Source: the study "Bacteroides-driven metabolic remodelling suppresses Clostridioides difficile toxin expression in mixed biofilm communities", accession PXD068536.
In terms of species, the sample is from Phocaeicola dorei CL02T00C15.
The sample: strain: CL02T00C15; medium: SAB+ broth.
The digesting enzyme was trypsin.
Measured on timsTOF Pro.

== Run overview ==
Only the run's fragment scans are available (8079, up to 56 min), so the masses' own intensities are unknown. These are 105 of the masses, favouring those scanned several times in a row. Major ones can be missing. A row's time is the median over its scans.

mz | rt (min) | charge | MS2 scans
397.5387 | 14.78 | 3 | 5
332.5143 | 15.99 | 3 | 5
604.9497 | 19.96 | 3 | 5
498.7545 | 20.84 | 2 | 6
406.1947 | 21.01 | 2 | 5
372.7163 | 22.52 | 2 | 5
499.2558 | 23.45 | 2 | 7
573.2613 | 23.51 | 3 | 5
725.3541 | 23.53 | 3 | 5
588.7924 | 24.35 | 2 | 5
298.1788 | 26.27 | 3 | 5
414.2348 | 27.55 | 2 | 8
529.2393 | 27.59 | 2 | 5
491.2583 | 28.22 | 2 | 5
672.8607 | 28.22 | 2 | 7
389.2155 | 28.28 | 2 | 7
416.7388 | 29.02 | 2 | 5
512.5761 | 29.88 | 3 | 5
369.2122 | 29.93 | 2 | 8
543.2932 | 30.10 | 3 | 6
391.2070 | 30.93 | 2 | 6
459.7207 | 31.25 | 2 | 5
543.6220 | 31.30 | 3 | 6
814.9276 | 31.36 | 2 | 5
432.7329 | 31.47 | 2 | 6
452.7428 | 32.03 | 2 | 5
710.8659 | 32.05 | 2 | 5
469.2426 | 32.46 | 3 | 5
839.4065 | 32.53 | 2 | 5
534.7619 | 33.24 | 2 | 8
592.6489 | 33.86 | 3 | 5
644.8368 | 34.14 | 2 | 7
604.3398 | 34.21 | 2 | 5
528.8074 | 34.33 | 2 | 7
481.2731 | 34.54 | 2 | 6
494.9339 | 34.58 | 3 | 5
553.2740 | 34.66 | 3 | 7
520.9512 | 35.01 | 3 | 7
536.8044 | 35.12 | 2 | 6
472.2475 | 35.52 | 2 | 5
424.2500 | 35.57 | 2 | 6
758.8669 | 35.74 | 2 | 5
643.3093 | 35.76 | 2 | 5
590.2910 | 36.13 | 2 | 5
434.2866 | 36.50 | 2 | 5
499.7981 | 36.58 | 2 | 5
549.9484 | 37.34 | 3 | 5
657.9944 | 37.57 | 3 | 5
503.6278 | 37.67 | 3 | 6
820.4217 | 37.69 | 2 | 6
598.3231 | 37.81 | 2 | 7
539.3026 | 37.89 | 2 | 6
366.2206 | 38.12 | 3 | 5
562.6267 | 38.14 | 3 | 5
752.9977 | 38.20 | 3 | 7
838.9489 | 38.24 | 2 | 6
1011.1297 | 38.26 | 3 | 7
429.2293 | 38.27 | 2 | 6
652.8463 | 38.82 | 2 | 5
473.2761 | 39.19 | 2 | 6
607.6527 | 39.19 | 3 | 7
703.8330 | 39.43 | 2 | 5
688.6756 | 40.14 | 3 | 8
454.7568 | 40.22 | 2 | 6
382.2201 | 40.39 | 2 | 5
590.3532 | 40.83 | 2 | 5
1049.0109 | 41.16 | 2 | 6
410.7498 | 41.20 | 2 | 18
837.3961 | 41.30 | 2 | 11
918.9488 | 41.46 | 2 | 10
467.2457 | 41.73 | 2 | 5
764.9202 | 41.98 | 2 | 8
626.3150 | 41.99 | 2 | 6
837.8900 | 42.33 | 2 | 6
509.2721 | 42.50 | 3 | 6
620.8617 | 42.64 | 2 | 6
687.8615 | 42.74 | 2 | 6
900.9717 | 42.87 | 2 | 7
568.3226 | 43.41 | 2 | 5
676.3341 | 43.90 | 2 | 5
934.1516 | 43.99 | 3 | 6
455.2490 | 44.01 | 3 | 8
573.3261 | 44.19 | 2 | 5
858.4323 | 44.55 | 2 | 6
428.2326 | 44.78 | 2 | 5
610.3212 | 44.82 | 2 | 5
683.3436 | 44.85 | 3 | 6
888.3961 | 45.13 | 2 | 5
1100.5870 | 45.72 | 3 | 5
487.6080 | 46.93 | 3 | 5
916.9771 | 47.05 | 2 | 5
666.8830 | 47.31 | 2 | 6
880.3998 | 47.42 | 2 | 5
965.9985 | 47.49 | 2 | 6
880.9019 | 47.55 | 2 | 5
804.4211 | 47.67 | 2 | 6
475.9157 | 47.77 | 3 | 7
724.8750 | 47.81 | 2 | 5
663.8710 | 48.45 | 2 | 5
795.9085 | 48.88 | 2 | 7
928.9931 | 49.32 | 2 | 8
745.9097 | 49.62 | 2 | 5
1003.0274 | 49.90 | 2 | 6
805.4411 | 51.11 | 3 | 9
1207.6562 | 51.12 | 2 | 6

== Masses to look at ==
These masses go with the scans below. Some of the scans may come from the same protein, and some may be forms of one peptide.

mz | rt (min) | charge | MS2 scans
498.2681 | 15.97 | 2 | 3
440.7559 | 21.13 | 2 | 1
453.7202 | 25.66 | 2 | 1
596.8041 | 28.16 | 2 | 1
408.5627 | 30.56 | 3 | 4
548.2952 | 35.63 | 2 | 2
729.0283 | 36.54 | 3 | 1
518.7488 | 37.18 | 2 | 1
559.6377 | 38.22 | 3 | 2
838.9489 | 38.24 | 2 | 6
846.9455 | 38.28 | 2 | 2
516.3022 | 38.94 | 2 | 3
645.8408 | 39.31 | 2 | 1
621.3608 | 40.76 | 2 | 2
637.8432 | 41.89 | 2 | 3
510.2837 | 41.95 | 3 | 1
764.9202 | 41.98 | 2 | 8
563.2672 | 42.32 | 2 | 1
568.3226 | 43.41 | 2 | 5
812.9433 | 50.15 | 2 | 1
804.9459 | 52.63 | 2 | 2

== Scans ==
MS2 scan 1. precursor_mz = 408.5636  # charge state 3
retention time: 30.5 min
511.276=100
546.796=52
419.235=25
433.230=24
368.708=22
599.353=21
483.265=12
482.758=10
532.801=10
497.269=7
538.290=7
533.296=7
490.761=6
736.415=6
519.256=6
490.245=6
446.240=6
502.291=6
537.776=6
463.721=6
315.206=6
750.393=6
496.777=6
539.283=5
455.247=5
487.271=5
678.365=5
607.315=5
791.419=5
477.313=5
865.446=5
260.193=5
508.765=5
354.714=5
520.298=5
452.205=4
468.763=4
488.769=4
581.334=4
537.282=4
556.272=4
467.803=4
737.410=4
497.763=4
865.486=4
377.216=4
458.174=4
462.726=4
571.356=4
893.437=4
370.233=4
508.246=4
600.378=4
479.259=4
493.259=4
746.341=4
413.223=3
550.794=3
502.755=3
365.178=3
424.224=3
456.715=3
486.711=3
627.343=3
Leading candidate: KTNAALHEVGAL (prob. 99%)
From: Malate dehydrogenase (mdh, A0A076IW52)
Peak identities: 368.708 = b7++, 424.224 = b8-H2O++, 433.230 = b8++, 479.259 = internal LHEV, 482.758 = b9++, 488.769 = y10-H2O++, 497.763 = y10++, 502.755 = b10-NH3++, 511.276 = b10++, 538.290 = b11-NH3++, 539.283 = y11-H2O++, 546.796 = b11++, 571.356 = a6, 581.334 = b6-H2O, 599.353 = b6, 607.315 = y6-H2O, 736.415 = b7, 865.446 = b8

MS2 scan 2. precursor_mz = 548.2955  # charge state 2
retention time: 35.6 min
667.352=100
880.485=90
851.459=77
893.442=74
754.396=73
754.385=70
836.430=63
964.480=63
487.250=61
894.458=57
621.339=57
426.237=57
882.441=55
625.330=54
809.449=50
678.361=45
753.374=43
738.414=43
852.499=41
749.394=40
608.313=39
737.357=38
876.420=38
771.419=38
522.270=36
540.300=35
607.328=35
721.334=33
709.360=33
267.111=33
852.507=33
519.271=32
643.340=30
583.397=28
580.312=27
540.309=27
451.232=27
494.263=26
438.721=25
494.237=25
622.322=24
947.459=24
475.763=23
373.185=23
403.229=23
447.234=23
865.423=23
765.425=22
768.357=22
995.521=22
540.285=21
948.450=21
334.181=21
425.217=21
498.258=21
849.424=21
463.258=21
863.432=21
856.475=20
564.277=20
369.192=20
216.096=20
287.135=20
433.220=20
Relative to scan 1, the neutral mass is about 128.09 Da lighter. Moved by the same mass, divided by the ion's charge: scan 1's b7 to 608.313 (b6 here), b8 to 737.357 (b7 here), b10++ to 447.234 (b9++ here).
Leading candidate: TNAALHEVGAL (prob. 99%)
From: Malate dehydrogenase (mdh, A0A076IW52)
Peak identities: 216.096 = b2, 287.135 = b3, 447.234 = b9++, 451.232 = internal ALHE, 607.328 = y6-H2O, 608.313 = b6, 625.330 = y6, 709.360 = a7, 737.357 = b7, 738.414 = y7, 809.449 = y8, 836.430 = b8, 876.420 = b9-NH3, 880.485 = y9, 893.442 = b9, 947.459 = b10-NH3, 964.480 = b10

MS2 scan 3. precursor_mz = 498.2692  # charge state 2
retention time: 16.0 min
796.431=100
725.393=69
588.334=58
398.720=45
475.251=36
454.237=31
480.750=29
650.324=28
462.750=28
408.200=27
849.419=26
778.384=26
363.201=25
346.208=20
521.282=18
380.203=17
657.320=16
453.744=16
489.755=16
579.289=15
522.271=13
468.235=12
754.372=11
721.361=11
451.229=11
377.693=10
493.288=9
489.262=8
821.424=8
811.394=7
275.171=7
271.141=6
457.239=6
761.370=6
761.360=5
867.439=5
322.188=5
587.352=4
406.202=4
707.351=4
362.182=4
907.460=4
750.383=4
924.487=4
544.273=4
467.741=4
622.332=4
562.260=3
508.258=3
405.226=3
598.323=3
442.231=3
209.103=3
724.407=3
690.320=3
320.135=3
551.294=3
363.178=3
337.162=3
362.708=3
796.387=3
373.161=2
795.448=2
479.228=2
Leading candidate: AQAHIEAGAK (prob. 99%)
From: Glyceraldehyde-3-phosphate dehydrogenase (gap, A0A076J4V9)
Peak identities: 209.103 = internal AH, 271.141 = b3, 275.171 = y3, 322.188 = internal AHI, 337.162 = internal QAH, 346.208 = y4, 363.201 = y7++, 380.203 = a4, 398.720 = y8++, 408.200 = b4, 451.229 = internal AHIE, 453.744 = y9-H2O++, 454.237 = y9-NH3++, 457.239 = y5-H2O, 462.750 = y9++, 475.251 = y5, 489.262 = p-H2O++, 489.755 = p-NH3++, 493.288 = a5, 521.282 = b5, 588.334 = y6, 622.332 = a6, 650.324 = b6, 721.361 = b7, 725.393 = y7, 761.360 = b8-NH3, 778.384 = b8, 796.431 = y8, 821.424 = a9, 849.419 = b9, 907.460 = y9-NH3, 924.487 = y9

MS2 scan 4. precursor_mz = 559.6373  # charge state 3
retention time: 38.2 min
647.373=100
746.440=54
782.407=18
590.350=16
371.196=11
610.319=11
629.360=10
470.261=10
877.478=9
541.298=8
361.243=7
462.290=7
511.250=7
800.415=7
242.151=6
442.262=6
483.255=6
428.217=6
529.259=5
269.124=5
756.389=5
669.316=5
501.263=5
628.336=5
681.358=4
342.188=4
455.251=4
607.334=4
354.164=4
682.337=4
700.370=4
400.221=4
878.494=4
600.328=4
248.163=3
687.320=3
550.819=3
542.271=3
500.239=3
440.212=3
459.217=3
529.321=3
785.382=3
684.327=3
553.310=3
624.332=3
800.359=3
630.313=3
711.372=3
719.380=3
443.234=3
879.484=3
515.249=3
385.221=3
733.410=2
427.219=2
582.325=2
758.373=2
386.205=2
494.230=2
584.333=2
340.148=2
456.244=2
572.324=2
Leading candidate: LQEVASATMVGGATLTK (prob. 99%)
From: Malate dehydrogenase (mdh, A0A076IW52)
Peak identities: 242.151 = b2, 248.163 = y2, 354.164 = b3-NH3, 361.243 = y3, 371.196 = b3, 428.217 = internal QEVA, 462.290 = y4, 470.261 = b4, 541.298 = b5, 590.350 = y6, 610.319 = b6-H2O, 628.336 = b6, 629.360 = y7-H2O, 647.373 = y7, 681.358 = b7-H2O, 682.337 = b7-NH3, 746.440 = y8, 782.407 = y16++, 800.415 = b8, 877.478 = y9

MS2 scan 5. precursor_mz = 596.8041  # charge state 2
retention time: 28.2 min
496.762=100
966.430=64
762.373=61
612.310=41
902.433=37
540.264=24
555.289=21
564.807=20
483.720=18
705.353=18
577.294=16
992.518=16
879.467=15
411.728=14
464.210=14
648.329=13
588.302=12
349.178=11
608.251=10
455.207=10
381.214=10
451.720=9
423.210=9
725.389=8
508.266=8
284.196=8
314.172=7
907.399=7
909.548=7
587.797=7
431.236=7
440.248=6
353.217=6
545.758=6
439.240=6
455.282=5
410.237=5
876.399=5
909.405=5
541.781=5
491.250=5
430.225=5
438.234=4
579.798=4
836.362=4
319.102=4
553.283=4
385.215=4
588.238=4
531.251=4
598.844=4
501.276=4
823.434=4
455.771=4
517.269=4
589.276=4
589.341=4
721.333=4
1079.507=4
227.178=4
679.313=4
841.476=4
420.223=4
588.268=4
Leading candidate: IIGM[Oxidation]GGALDSSR (prob. 99%)
From: Malate dehydrogenase (mdh, A0A076IW52)
Peak identities: 227.178 = b2, 284.196 = b3, 349.178 = y3, 423.210 = y9-CH4SO++, 431.236 = b4, 451.720 = y10-CH4SO++, 455.207 = y9++, 464.210 = y4, 483.720 = y10++, 531.251 = y11-H2O++, 540.264 = y11++, 564.807 = p-CH4SO++, 577.294 = y5, 587.797 = p-H2O++, 648.329 = y6, 705.353 = y7, 762.373 = y8, 902.433 = y10-CH4SO, 909.405 = y9, 966.430 = y10, 1079.507 = y11

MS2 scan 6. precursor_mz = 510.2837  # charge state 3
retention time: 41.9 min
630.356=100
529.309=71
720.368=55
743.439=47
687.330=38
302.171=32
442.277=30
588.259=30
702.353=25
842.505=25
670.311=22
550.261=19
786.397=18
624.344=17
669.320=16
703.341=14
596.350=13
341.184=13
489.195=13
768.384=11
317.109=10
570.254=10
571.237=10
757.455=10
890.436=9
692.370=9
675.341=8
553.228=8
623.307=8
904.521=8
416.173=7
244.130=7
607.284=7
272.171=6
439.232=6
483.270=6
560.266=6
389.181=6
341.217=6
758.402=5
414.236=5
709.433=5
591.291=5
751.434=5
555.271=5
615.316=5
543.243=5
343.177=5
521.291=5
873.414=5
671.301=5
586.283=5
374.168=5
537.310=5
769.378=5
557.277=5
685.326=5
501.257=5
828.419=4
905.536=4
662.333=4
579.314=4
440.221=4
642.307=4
Leading candidate: TANSDVVVITSGIPR (prob. 99%)
From: Malate dehydrogenase (mdh, A0A076IW52)
Peak identities: 272.171 = y2, 302.171 = internal ITS, 317.109 = internal NSD, 374.168 = b4, 442.277 = y4, 489.195 = b5, 529.309 = y5, 560.266 = a6, 570.254 = b6-H2O, 571.237 = b6-NH3, 588.259 = b6, 630.356 = y6, 669.320 = b7-H2O, 670.311 = b7-NH3, 687.330 = b7, 743.439 = y7, 758.402 = a8, 768.384 = b8-H2O, 769.378 = b8-NH3, 786.397 = b8, 842.505 = y8

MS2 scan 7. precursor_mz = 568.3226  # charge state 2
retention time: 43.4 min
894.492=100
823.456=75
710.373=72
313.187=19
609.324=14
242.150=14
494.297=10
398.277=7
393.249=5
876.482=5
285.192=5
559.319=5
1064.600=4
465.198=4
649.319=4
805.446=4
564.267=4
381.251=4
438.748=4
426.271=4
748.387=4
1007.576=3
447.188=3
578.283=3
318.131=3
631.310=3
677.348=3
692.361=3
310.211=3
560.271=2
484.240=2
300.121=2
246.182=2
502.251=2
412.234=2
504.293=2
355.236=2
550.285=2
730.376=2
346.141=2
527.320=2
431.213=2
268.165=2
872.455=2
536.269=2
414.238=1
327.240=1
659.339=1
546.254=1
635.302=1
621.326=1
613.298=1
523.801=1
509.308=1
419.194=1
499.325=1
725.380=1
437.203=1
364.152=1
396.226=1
Leading candidate: AGIALTDTFVK (prob. 99%)
From: Glyceraldehyde-3-phosphate dehydrogenase (gap, A0A076J4V9)
Peak identities: 242.150 = b3, 246.182 = y2, 285.192 = a4, 300.121 = internal TDT-H2O, 313.187 = b4, 318.131 = internal TDT, 346.141 = internal DTF-H2O, 355.236 = internal GIAL, 364.152 = internal DTF, 393.249 = y3, 398.277 = a5, 412.234 = y7++, 426.271 = b5, 431.213 = internal LTDT, 438.748 = y8-H2O++, 465.198 = internal TDTF, 494.297 = y4, 499.325 = a6, 504.293 = y9++, 509.308 = b6-H2O, 523.801 = y10-H2O++, 527.320 = b6, 559.319 = p-H2O++, 609.324 = y5, 692.361 = y6-H2O, 710.373 = y6, 725.380 = b8-H2O, 805.446 = y7-H2O, 823.456 = y7, 872.455 = b9-H2O, 876.482 = y8-H2O, 894.492 = y8, 1007.576 = y9, 1064.600 = y10

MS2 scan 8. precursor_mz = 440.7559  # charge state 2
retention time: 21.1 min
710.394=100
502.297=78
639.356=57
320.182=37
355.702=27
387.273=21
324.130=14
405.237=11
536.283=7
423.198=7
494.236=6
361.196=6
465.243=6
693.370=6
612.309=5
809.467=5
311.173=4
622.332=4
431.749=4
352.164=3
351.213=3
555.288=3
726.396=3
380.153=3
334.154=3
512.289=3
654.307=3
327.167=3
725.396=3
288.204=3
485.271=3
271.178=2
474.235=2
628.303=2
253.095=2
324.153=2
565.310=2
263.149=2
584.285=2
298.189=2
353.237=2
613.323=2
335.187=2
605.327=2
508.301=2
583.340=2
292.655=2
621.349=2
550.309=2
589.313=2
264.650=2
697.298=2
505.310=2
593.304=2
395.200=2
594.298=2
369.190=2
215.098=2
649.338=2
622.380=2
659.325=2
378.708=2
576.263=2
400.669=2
Leading candidate: AVAHDVLR (prob. 99%)
From: AAA domain-containing protein (CE91St7_36950, A0A076IS36)
Peak identities: 253.095 = internal HD, 271.178 = y2-NH3, 288.204 = y2, 311.173 = y5-H2O++, 320.182 = y5++, 324.130 = internal AHD, 352.164 = internal HDV, 355.702 = y6++, 361.196 = b4-H2O, 387.273 = y3, 405.237 = y7++, 423.198 = internal VAHD, 431.749 = p-H2O++, 465.243 = internal HDVL, 485.271 = y4-NH3, 494.236 = b5, 502.297 = y4, 565.310 = a6, 593.304 = b6, 621.349 = y5-H2O, 622.332 = y5-NH3, 639.356 = y5, 693.370 = y6-NH3, 710.394 = y6, 809.467 = y7

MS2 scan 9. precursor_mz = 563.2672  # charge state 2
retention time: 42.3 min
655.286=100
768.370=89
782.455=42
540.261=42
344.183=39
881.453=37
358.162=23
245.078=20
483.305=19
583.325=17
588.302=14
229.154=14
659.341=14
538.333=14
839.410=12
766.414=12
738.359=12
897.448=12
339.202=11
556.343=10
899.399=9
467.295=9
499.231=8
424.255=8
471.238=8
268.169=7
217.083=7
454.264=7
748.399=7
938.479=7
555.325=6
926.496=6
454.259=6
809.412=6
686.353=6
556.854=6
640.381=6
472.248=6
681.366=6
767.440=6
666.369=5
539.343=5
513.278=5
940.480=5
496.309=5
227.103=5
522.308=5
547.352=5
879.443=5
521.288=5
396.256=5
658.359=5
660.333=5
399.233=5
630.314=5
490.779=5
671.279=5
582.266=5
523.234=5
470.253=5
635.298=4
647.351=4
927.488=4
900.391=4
Leading candidate: DELIDYAMR (prob. 99%)
From: DUF2795 domain-containing protein (CE91St7_17400, A0A076J565)
Peak identities: 217.083 = a2, 245.078 = b2, 358.162 = b3, 471.238 = b4, 523.234 = y4-NH3, 540.261 = y4, 655.286 = y5, 768.370 = y6, 881.453 = y7
Likely co-fragmented peptide: SVVTGVEMFR, charge 2, m/z 562.79; its peaks: 582.266 = y4, 738.359 = y6, 839.410 = y7, 938.479 = y8

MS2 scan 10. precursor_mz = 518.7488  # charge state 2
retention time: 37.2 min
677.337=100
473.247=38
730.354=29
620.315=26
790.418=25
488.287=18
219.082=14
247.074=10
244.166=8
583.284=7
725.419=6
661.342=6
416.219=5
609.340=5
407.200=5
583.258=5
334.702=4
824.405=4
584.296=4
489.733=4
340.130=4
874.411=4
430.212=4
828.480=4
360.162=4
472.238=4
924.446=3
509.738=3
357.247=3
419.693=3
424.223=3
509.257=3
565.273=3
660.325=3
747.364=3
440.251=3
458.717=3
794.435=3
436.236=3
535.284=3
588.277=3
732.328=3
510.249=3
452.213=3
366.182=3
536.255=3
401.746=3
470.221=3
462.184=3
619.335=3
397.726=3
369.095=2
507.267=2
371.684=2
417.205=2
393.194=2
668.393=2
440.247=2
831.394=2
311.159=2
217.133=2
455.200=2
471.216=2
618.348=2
Leading candidate: DMIGFGGSPR (prob. 99%)
From: AAA domain-containing protein (CE91St7_36950, A0A076IS36)
Peak identities: 219.082 = a2, 247.074 = b2, 360.162 = b3, 416.219 = y4, 473.247 = y5, 509.738 = p-H2O++, 620.315 = y6, 677.337 = y7, 790.418 = y8

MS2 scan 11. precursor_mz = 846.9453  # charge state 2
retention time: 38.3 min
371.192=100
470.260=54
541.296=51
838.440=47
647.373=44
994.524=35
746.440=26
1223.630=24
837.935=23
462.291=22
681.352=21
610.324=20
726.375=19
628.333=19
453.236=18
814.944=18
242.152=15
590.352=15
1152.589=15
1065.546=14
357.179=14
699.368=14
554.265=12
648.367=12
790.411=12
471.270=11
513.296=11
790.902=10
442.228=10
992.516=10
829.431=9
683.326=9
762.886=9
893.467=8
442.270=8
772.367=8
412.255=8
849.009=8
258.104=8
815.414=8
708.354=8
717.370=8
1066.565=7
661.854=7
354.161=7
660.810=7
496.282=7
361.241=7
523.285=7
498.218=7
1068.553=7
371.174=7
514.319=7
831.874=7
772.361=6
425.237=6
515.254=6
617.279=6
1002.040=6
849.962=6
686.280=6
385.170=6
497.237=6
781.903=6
Against scan 4, the neutral mass is about 15.99 Da heavier. The peaks in common include scan 4's b4, b5, b6, y3, y4, y6, y7 and y8. Shifted by that mass, divided by the ion's charge: that scan's y9 to 893.467, y16++ to 790.411.
Leading candidate: LQEVASATM[Oxidation]VGGATLTK (prob. 99%)
From: Malate dehydrogenase (mdh, A0A076IW52)
Peak identities: 242.152 = b2, 354.161 = b3-NH3, 357.179 = internal QEV, 361.241 = y3, 371.192 = b3, 453.236 = b4-NH3, 462.291 = y4, 470.260 = b4, 523.285 = b5-H2O, 541.296 = b5, 590.352 = y6, 610.324 = b6-H2O, 628.333 = b6, 647.373 = y7, 661.854 = y14++, 681.352 = b7-H2O, 699.368 = b7, 717.370 = y15-H2O++, 726.375 = y15++, 746.440 = y8, 790.411 = y16++, 814.944 = p-CH4SO++, 837.935 = p-H2O++, 838.440 = p-NH3++, 893.467 = y9, 994.524 = y10, 1065.546 = y11, 1152.589 = y12, 1223.630 = y13

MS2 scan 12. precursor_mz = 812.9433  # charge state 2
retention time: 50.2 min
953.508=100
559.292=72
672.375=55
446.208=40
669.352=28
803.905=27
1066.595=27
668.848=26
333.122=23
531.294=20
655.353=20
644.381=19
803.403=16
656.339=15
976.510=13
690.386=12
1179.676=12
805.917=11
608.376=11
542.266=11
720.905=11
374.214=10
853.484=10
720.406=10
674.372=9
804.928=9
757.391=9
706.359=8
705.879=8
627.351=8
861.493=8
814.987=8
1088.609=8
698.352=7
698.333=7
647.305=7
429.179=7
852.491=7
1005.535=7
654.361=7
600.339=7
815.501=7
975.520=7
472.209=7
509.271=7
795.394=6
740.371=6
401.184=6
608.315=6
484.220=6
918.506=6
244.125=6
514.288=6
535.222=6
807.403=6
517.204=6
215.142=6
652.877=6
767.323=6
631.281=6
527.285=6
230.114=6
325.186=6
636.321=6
Leading candidate: GQM[Oxidation]ILIPVTFYAQK (prob. 99%)
From: DUF3869 domain-containing protein (E1J06_15280, A0AAX2R639)
Peak identities: 333.122 = b3, 374.214 = internal M[Oxidation]IL, 429.179 = b4-NH3, 446.208 = b4, 509.271 = y4, 531.294 = a5, 542.266 = b5-NH3, 559.292 = b5, 608.376 = b6-CH4SO, 644.381 = a6, 654.361 = b6-H2O, 655.353 = b6-NH3, 656.339 = y5, 672.375 = b6, 720.406 = y12++, 720.905 = y12++ M+1, 740.371 = y6-NH3, 757.391 = y6, 953.508 = y8, 1066.595 = y9, 1179.676 = y10

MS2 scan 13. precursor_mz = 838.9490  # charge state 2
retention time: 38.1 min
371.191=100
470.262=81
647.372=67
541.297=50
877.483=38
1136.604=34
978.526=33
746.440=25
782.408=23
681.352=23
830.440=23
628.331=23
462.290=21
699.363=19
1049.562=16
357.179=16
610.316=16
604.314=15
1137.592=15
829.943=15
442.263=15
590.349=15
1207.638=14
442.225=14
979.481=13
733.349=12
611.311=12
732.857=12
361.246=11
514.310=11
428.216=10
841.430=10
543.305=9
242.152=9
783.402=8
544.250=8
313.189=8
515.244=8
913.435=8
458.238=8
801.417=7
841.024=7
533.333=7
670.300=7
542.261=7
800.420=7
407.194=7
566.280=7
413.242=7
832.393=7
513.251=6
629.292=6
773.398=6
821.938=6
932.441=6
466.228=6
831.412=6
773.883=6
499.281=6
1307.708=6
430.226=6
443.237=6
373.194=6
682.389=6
The same neutral mass as scan 4, at another charge and at about the same time. The peaks in common include that scan's b8, y3, y4, y6, y7, y8, y9 and y16++.
Leading candidate: LQEVASATMVGGATLTK (prob. 99%)
From: Malate dehydrogenase (mdh, A0A076IW52)
Peak identities: 242.152 = b2, 357.179 = internal QEV, 361.246 = y3, 371.191 = b3, 428.216 = internal QEVA, 442.263 = a4, 462.290 = y4, 470.262 = b4, 533.333 = y5, 541.297 = b5, 590.349 = y6, 604.314 = y13++, 610.316 = b6-H2O, 611.311 = b6-NH3, 628.331 = b6, 647.372 = y7, 681.352 = b7-H2O, 699.363 = b7, 746.440 = y8, 773.398 = y16-H2O++, 773.883 = y16-NH3++, 782.408 = y16++, 783.402 = b8-NH3, 800.420 = b8, 829.943 = p-H2O++, 830.440 = p-NH3++, 877.483 = y9, 913.435 = b9-H2O, 978.526 = y10, 1049.562 = y11, 1136.604 = y12, 1207.638 = y13

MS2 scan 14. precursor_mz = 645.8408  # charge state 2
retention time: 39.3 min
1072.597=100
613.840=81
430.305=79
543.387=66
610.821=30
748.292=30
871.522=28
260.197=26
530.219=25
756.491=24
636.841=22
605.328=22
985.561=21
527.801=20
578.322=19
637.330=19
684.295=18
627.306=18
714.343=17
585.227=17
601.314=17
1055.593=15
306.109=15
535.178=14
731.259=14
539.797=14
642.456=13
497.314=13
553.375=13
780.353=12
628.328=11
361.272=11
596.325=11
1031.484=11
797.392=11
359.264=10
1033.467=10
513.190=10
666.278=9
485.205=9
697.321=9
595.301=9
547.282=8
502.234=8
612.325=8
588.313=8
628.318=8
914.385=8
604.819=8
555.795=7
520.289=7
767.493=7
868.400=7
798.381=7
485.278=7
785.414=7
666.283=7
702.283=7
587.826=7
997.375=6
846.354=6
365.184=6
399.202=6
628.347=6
Leading candidate: AM[Oxidation]SNDNVIAVLK (prob. 99%)
From: DUF3869 domain-containing protein (E1J06_15280, A0AAX2R639)
Peak identities: 260.197 = y2, 306.109 = b3, 359.264 = y3, 430.305 = y4, 527.801 = y10-H2O++, 535.178 = b5, 543.387 = y5, 585.227 = b6-CH4SO, 601.314 = y11-H2O++, 613.840 = p-CH4SO++, 636.841 = p-H2O++, 637.330 = p-NH3++, 642.456 = y6, 684.295 = b7-CH4SO, 731.259 = b7-NH3, 748.292 = b7, 756.491 = y7, 871.522 = y8, 985.561 = y9, 1031.484 = b10, 1055.593 = y10-NH3, 1072.597 = y10

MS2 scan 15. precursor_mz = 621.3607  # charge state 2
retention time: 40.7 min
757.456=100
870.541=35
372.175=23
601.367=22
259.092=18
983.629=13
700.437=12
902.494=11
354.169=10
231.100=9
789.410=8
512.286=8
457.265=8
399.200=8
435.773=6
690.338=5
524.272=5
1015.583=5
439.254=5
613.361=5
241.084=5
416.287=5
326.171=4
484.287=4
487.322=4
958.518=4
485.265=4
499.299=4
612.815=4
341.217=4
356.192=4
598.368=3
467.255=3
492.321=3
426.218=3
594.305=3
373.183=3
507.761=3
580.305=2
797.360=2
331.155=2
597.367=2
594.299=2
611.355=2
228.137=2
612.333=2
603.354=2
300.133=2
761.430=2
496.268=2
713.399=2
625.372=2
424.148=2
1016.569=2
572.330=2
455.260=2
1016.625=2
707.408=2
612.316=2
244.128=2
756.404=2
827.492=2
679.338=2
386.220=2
Leading candidate: EELIGVNAGIVK (prob. 99%)
From: Malate dehydrogenase (mdh, A0A076IW52)
Peak identities: 231.100 = a2, 241.084 = b2-H2O, 259.092 = b2, 341.217 = internal AGIV, 354.169 = b3-H2O, 356.192 = internal NAGI, 372.175 = b3, 416.287 = y4, 435.773 = y9++, 457.265 = a4, 467.255 = b4-H2O, 485.265 = b4, 487.322 = y5, 492.321 = y10++, 524.272 = b5-H2O, 601.367 = y6, 700.437 = y7, 757.456 = y8, 870.541 = y9, 983.629 = y10

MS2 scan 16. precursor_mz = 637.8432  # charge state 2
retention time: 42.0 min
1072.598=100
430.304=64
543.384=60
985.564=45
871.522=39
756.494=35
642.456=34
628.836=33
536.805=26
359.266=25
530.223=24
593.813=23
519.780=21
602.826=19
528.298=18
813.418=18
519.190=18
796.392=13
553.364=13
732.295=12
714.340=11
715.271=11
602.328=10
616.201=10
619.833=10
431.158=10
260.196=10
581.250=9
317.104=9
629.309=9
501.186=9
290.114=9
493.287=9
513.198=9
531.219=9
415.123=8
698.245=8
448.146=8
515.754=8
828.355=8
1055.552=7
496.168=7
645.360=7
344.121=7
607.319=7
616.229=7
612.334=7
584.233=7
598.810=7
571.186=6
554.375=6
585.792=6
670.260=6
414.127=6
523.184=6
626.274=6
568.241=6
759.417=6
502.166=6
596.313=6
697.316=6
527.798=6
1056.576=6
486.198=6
Compared with scan 14, this peptide measures about 16.00 Da lighter. Recurring here: that scan's y3, y4, y5, y6, y7, y8, y9 and y10. Moved by the same mass: that scan's b3 to 290.114, b5 to 519.190, b7 to 732.295.
Leading candidate: AMSNDNVIAVLK (prob. 99%)
From: DUF3869 domain-containing protein (E1J06_15280, A0AAX2R639)
Peak identities: 260.196 = y2, 290.114 = b3, 344.121 = internal NDN, 359.266 = y3, 430.304 = y4, 448.146 = internal MSND, 493.287 = y9++, 501.186 = b5-H2O, 502.166 = b5-NH3, 519.190 = b5, 527.798 = y10-H2O++, 528.298 = y10-NH3++, 536.805 = y10++, 543.384 = y5, 593.813 = y11-NH3++, 602.328 = y11++, 616.201 = b6-NH3, 628.836 = p-H2O++, 642.456 = y6, 715.271 = b7-NH3, 732.295 = b7, 756.494 = y7, 828.355 = b8-NH3, 871.522 = y8, 985.564 = y9, 1072.598 = y10

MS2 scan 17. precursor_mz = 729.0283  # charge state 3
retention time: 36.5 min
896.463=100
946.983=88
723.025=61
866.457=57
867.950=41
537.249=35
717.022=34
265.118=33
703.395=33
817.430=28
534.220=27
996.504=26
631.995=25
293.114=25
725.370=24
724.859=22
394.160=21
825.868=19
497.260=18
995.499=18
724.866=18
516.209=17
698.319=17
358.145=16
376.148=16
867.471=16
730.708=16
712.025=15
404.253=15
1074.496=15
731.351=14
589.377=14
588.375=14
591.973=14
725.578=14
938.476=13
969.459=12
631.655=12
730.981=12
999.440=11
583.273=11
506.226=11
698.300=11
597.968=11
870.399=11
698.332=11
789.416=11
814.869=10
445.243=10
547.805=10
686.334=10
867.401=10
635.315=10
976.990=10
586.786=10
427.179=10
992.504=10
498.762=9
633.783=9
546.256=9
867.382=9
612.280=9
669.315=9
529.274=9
Leading candidate: EYTGTGKPQEVEYDALVGTK (prob. 99%)
From: DUF3869 domain-containing protein (E1J06_15280, A0AAX2R639)
Peak identities: 265.118 = a2, 293.114 = b2, 376.148 = b3-H2O, 394.160 = b3, 404.253 = y4, 534.220 = b5-H2O, 537.249 = b10-H2O++, 546.256 = b10++, 583.273 = internal PQEVE, 586.786 = b11-H2O++, 588.375 = y6, 631.655 = y18+++, 631.995 = y18+++ M+1, 703.395 = y7, 723.025 = p-H2O+++, 724.866 = y13++, 725.370 = y13++ M+1, 817.430 = y15++, 825.868 = b15-H2O++, 866.457 = y8, 867.950 = y16++, 896.463 = y17++, 938.476 = y18-NH3++, 946.983 = y18++, 969.459 = b18++, 995.499 = y9

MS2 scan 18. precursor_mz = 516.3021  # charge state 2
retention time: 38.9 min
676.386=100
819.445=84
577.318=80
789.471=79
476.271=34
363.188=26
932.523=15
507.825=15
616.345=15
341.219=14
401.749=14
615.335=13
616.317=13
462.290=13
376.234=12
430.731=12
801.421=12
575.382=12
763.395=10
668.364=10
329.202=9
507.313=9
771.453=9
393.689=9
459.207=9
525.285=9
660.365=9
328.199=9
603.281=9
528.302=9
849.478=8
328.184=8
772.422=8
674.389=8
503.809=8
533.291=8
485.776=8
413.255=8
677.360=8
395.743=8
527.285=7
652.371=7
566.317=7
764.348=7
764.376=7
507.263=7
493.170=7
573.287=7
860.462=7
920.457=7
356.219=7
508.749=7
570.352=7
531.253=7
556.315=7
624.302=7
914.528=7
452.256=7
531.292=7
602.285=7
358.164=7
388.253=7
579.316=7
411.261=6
Leading candidate: VLDELTLTK (prob. 80%)
From: Keratin, type I cytoskeletal 10 (KRT10, P13645, Homo sapiens) (or a close relative), a common contaminant, if the peptide is right
Peak identities: 328.184 = b3, 462.290 = y4, 575.382 = y5, 801.421 = y7-H2O, 819.445 = y7, 914.528 = y8-H2O, 932.523 = y8

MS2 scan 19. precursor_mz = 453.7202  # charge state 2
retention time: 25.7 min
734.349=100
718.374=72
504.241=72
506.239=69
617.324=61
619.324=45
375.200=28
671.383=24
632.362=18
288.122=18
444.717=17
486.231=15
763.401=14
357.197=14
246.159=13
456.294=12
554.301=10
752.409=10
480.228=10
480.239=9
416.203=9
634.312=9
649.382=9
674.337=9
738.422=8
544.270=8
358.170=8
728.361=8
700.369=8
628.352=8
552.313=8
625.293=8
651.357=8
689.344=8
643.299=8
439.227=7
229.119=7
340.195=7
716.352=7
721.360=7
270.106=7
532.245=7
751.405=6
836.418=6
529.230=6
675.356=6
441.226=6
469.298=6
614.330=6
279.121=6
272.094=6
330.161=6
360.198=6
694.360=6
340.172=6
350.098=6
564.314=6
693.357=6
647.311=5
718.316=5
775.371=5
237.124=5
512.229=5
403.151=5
Leading candidate: ATDIMEAR (prob. 90%)
From: AAA domain-containing protein (CE91St7_36950, A0A076IS36)
Peak identities: 246.159 = y2, 270.106 = b3-H2O, 288.122 = b3, 358.170 = y3-NH3, 375.200 = y3, 444.717 = p-H2O++, 506.239 = y4, 532.245 = b5, 619.324 = y5, 716.352 = y6-H2O, 734.349 = y6

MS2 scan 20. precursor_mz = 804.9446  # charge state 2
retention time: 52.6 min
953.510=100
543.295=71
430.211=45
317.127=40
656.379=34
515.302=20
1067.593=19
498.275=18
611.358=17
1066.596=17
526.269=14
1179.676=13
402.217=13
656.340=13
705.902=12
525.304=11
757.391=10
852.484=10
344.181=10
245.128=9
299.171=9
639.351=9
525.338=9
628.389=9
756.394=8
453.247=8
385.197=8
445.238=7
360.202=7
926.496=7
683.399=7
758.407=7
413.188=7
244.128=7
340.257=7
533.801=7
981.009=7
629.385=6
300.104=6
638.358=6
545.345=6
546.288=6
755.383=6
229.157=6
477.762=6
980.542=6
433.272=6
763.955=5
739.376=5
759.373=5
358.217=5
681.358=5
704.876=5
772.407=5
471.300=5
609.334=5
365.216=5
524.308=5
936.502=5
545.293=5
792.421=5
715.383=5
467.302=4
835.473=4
Against scan 12, the neutral mass is about 16.00 Da lighter. Recurring here: that scan's y5, y6, y8, y9 and y10. Shifted by that mass: that scan's b3 to 317.127, b4 to 430.211, b5 to 543.295, b6 to 656.379.
Leading candidate: GQMILIPVTFYAQK (prob. 90%)
From: DUF3869 domain-containing protein (E1J06_15280, A0AAX2R639)
Peak identities: 300.104 = b3-NH3, 317.127 = b3, 340.257 = internal ILI, 358.217 = internal MIL, 402.217 = a4, 413.188 = b4-NH3, 430.211 = b4, 471.300 = internal MILI, 515.302 = a5, 526.269 = b5-NH3, 533.801 = y9++, 543.295 = b5, 639.351 = b6-NH3, 656.340 = y5, 656.379 = b6, 739.376 = y6-H2O, 757.391 = y6, 835.473 = b8-NH3, 953.510 = y8, 1066.596 = y9, 1067.593 = y9 M+1, 1179.676 = y10

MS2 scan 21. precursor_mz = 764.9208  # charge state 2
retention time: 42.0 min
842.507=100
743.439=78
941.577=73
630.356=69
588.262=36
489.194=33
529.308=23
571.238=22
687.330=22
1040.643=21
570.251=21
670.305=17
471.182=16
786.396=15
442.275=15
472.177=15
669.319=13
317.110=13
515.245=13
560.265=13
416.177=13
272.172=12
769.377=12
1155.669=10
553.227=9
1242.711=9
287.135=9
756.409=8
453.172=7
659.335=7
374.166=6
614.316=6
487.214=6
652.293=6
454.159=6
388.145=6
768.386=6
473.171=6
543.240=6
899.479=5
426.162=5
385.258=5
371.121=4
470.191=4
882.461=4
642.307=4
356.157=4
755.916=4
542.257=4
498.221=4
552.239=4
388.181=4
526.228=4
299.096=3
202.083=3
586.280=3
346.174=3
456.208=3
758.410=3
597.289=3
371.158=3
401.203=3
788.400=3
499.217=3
The same neutral mass as scan 6, in a different charge state and at about the same time. The peaks in common include that scan's b7, b8, y2, y4, y5, y6, y7 and y8.
Leading candidate: TANSDVVVITSGIPR (prob. 99%)
From: Malate dehydrogenase (mdh, A0A076IW52)
Peak identities: 202.083 = internal NS, 272.172 = y2, 287.135 = b3, 299.096 = internal NSD-H2O, 317.110 = internal NSD, 346.174 = a4, 356.157 = b4-H2O, 374.166 = b4, 385.258 = y3, 388.145 = internal ANSD, 401.203 = internal SDVV, 416.177 = internal NSDV, 442.275 = y4, 471.182 = b5-H2O, 489.194 = b5, 529.308 = y5, 560.265 = a6, 570.251 = b6-H2O, 571.238 = b6-NH3, 588.262 = b6, 630.356 = y6, 659.335 = a7, 669.319 = b7-H2O, 670.305 = b7-NH3, 687.330 = b7, 743.439 = y7, 755.916 = p-H2O++, 756.409 = p-NH3++, 768.386 = b8-H2O, 769.377 = b8-NH3, 786.396 = b8, 842.507 = y8, 882.461 = b9-NH3, 899.479 = b9, 941.577 = y9, 1040.643 = y10, 1155.669 = y11, 1242.711 = y12

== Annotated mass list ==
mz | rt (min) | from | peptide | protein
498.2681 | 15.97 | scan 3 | AQAHIEAGAK | gap
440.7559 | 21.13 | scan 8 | AVAHDVLR | AAA domain-containing protein (A0A076IS36)
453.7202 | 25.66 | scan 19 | ATDIMEAR | AAA domain-containing protein (A0A076IS36)
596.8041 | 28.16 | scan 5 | IIGM[Oxidation]GGALDSSR | mdh
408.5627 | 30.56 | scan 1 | KTNAALHEVGAL | mdh
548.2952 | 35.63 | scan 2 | TNAALHEVGAL | mdh
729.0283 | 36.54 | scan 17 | EYTGTGKPQEVEYDALVGTK | DUF3869 domain-containing protein (A0AAX2R639)
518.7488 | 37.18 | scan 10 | DMIGFGGSPR | AAA domain-containing protein (A0A076IS36)
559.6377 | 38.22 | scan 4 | LQEVASATMVGGATLTK | mdh
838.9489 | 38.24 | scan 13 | LQEVASATMVGGATLTK | mdh
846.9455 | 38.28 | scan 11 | LQEVASATM[Oxidation]VGGATLTK | mdh
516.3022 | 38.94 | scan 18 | VLDELTLTK (uncertain) | KRT10 of Homo sapiens (or a close relative), a contaminant, if the peptide is right
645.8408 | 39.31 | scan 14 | AM[Oxidation]SNDNVIAVLK | DUF3869 domain-containing protein (A0AAX2R639)
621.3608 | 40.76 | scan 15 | EELIGVNAGIVK | mdh
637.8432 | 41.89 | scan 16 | AMSNDNVIAVLK | DUF3869 domain-containing protein (A0AAX2R639)
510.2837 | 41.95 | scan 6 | TANSDVVVITSGIPR | mdh
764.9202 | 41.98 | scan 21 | TANSDVVVITSGIPR | mdh
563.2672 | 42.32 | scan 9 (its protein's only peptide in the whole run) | DELIDYAMR | DUF2795 domain-containing protein (A0A076J565) (rests on one peptide)
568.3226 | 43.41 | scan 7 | AGIALTDTFVK | gap
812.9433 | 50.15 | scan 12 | GQM[Oxidation]ILIPVTFYAQK | DUF3869 domain-containing protein (A0AAX2R639)
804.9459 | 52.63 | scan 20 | GQMILIPVTFYAQK | DUF3869 domain-containing protein (A0AAX2R639)

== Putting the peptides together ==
- Scans 1, 2, 4, 5, 6, 11, 13, 15 and 21: 6 peptides of Malate dehydrogenase (mdh, A0A076IW52). These scans cover residues 69-83, 90-101, 141-152, 204-220 and 302-313 of its 313 residues.
- Scans 3 and 7: 2 peptides of Glyceraldehyde-3-phosphate dehydrogenase (gap, A0A076J4V9). These scans cover residues 107-116 and 299-309 of its 336 residues.
- Scans 8, 10 and 19: 3 peptides of AAA domain-containing protein (CE91St7_36950, A0A076IS36). These scans cover residues 214-221, 257-266 and 294-301 of its 331 residues.
- Scans 12, 14, 16, 17 and 20: 3 peptides of DUF3869 domain-containing protein (E1J06_15280, A0AAX2R639). These scans cover residues 108-121, 151-170 and 189-200 of its 289 residues.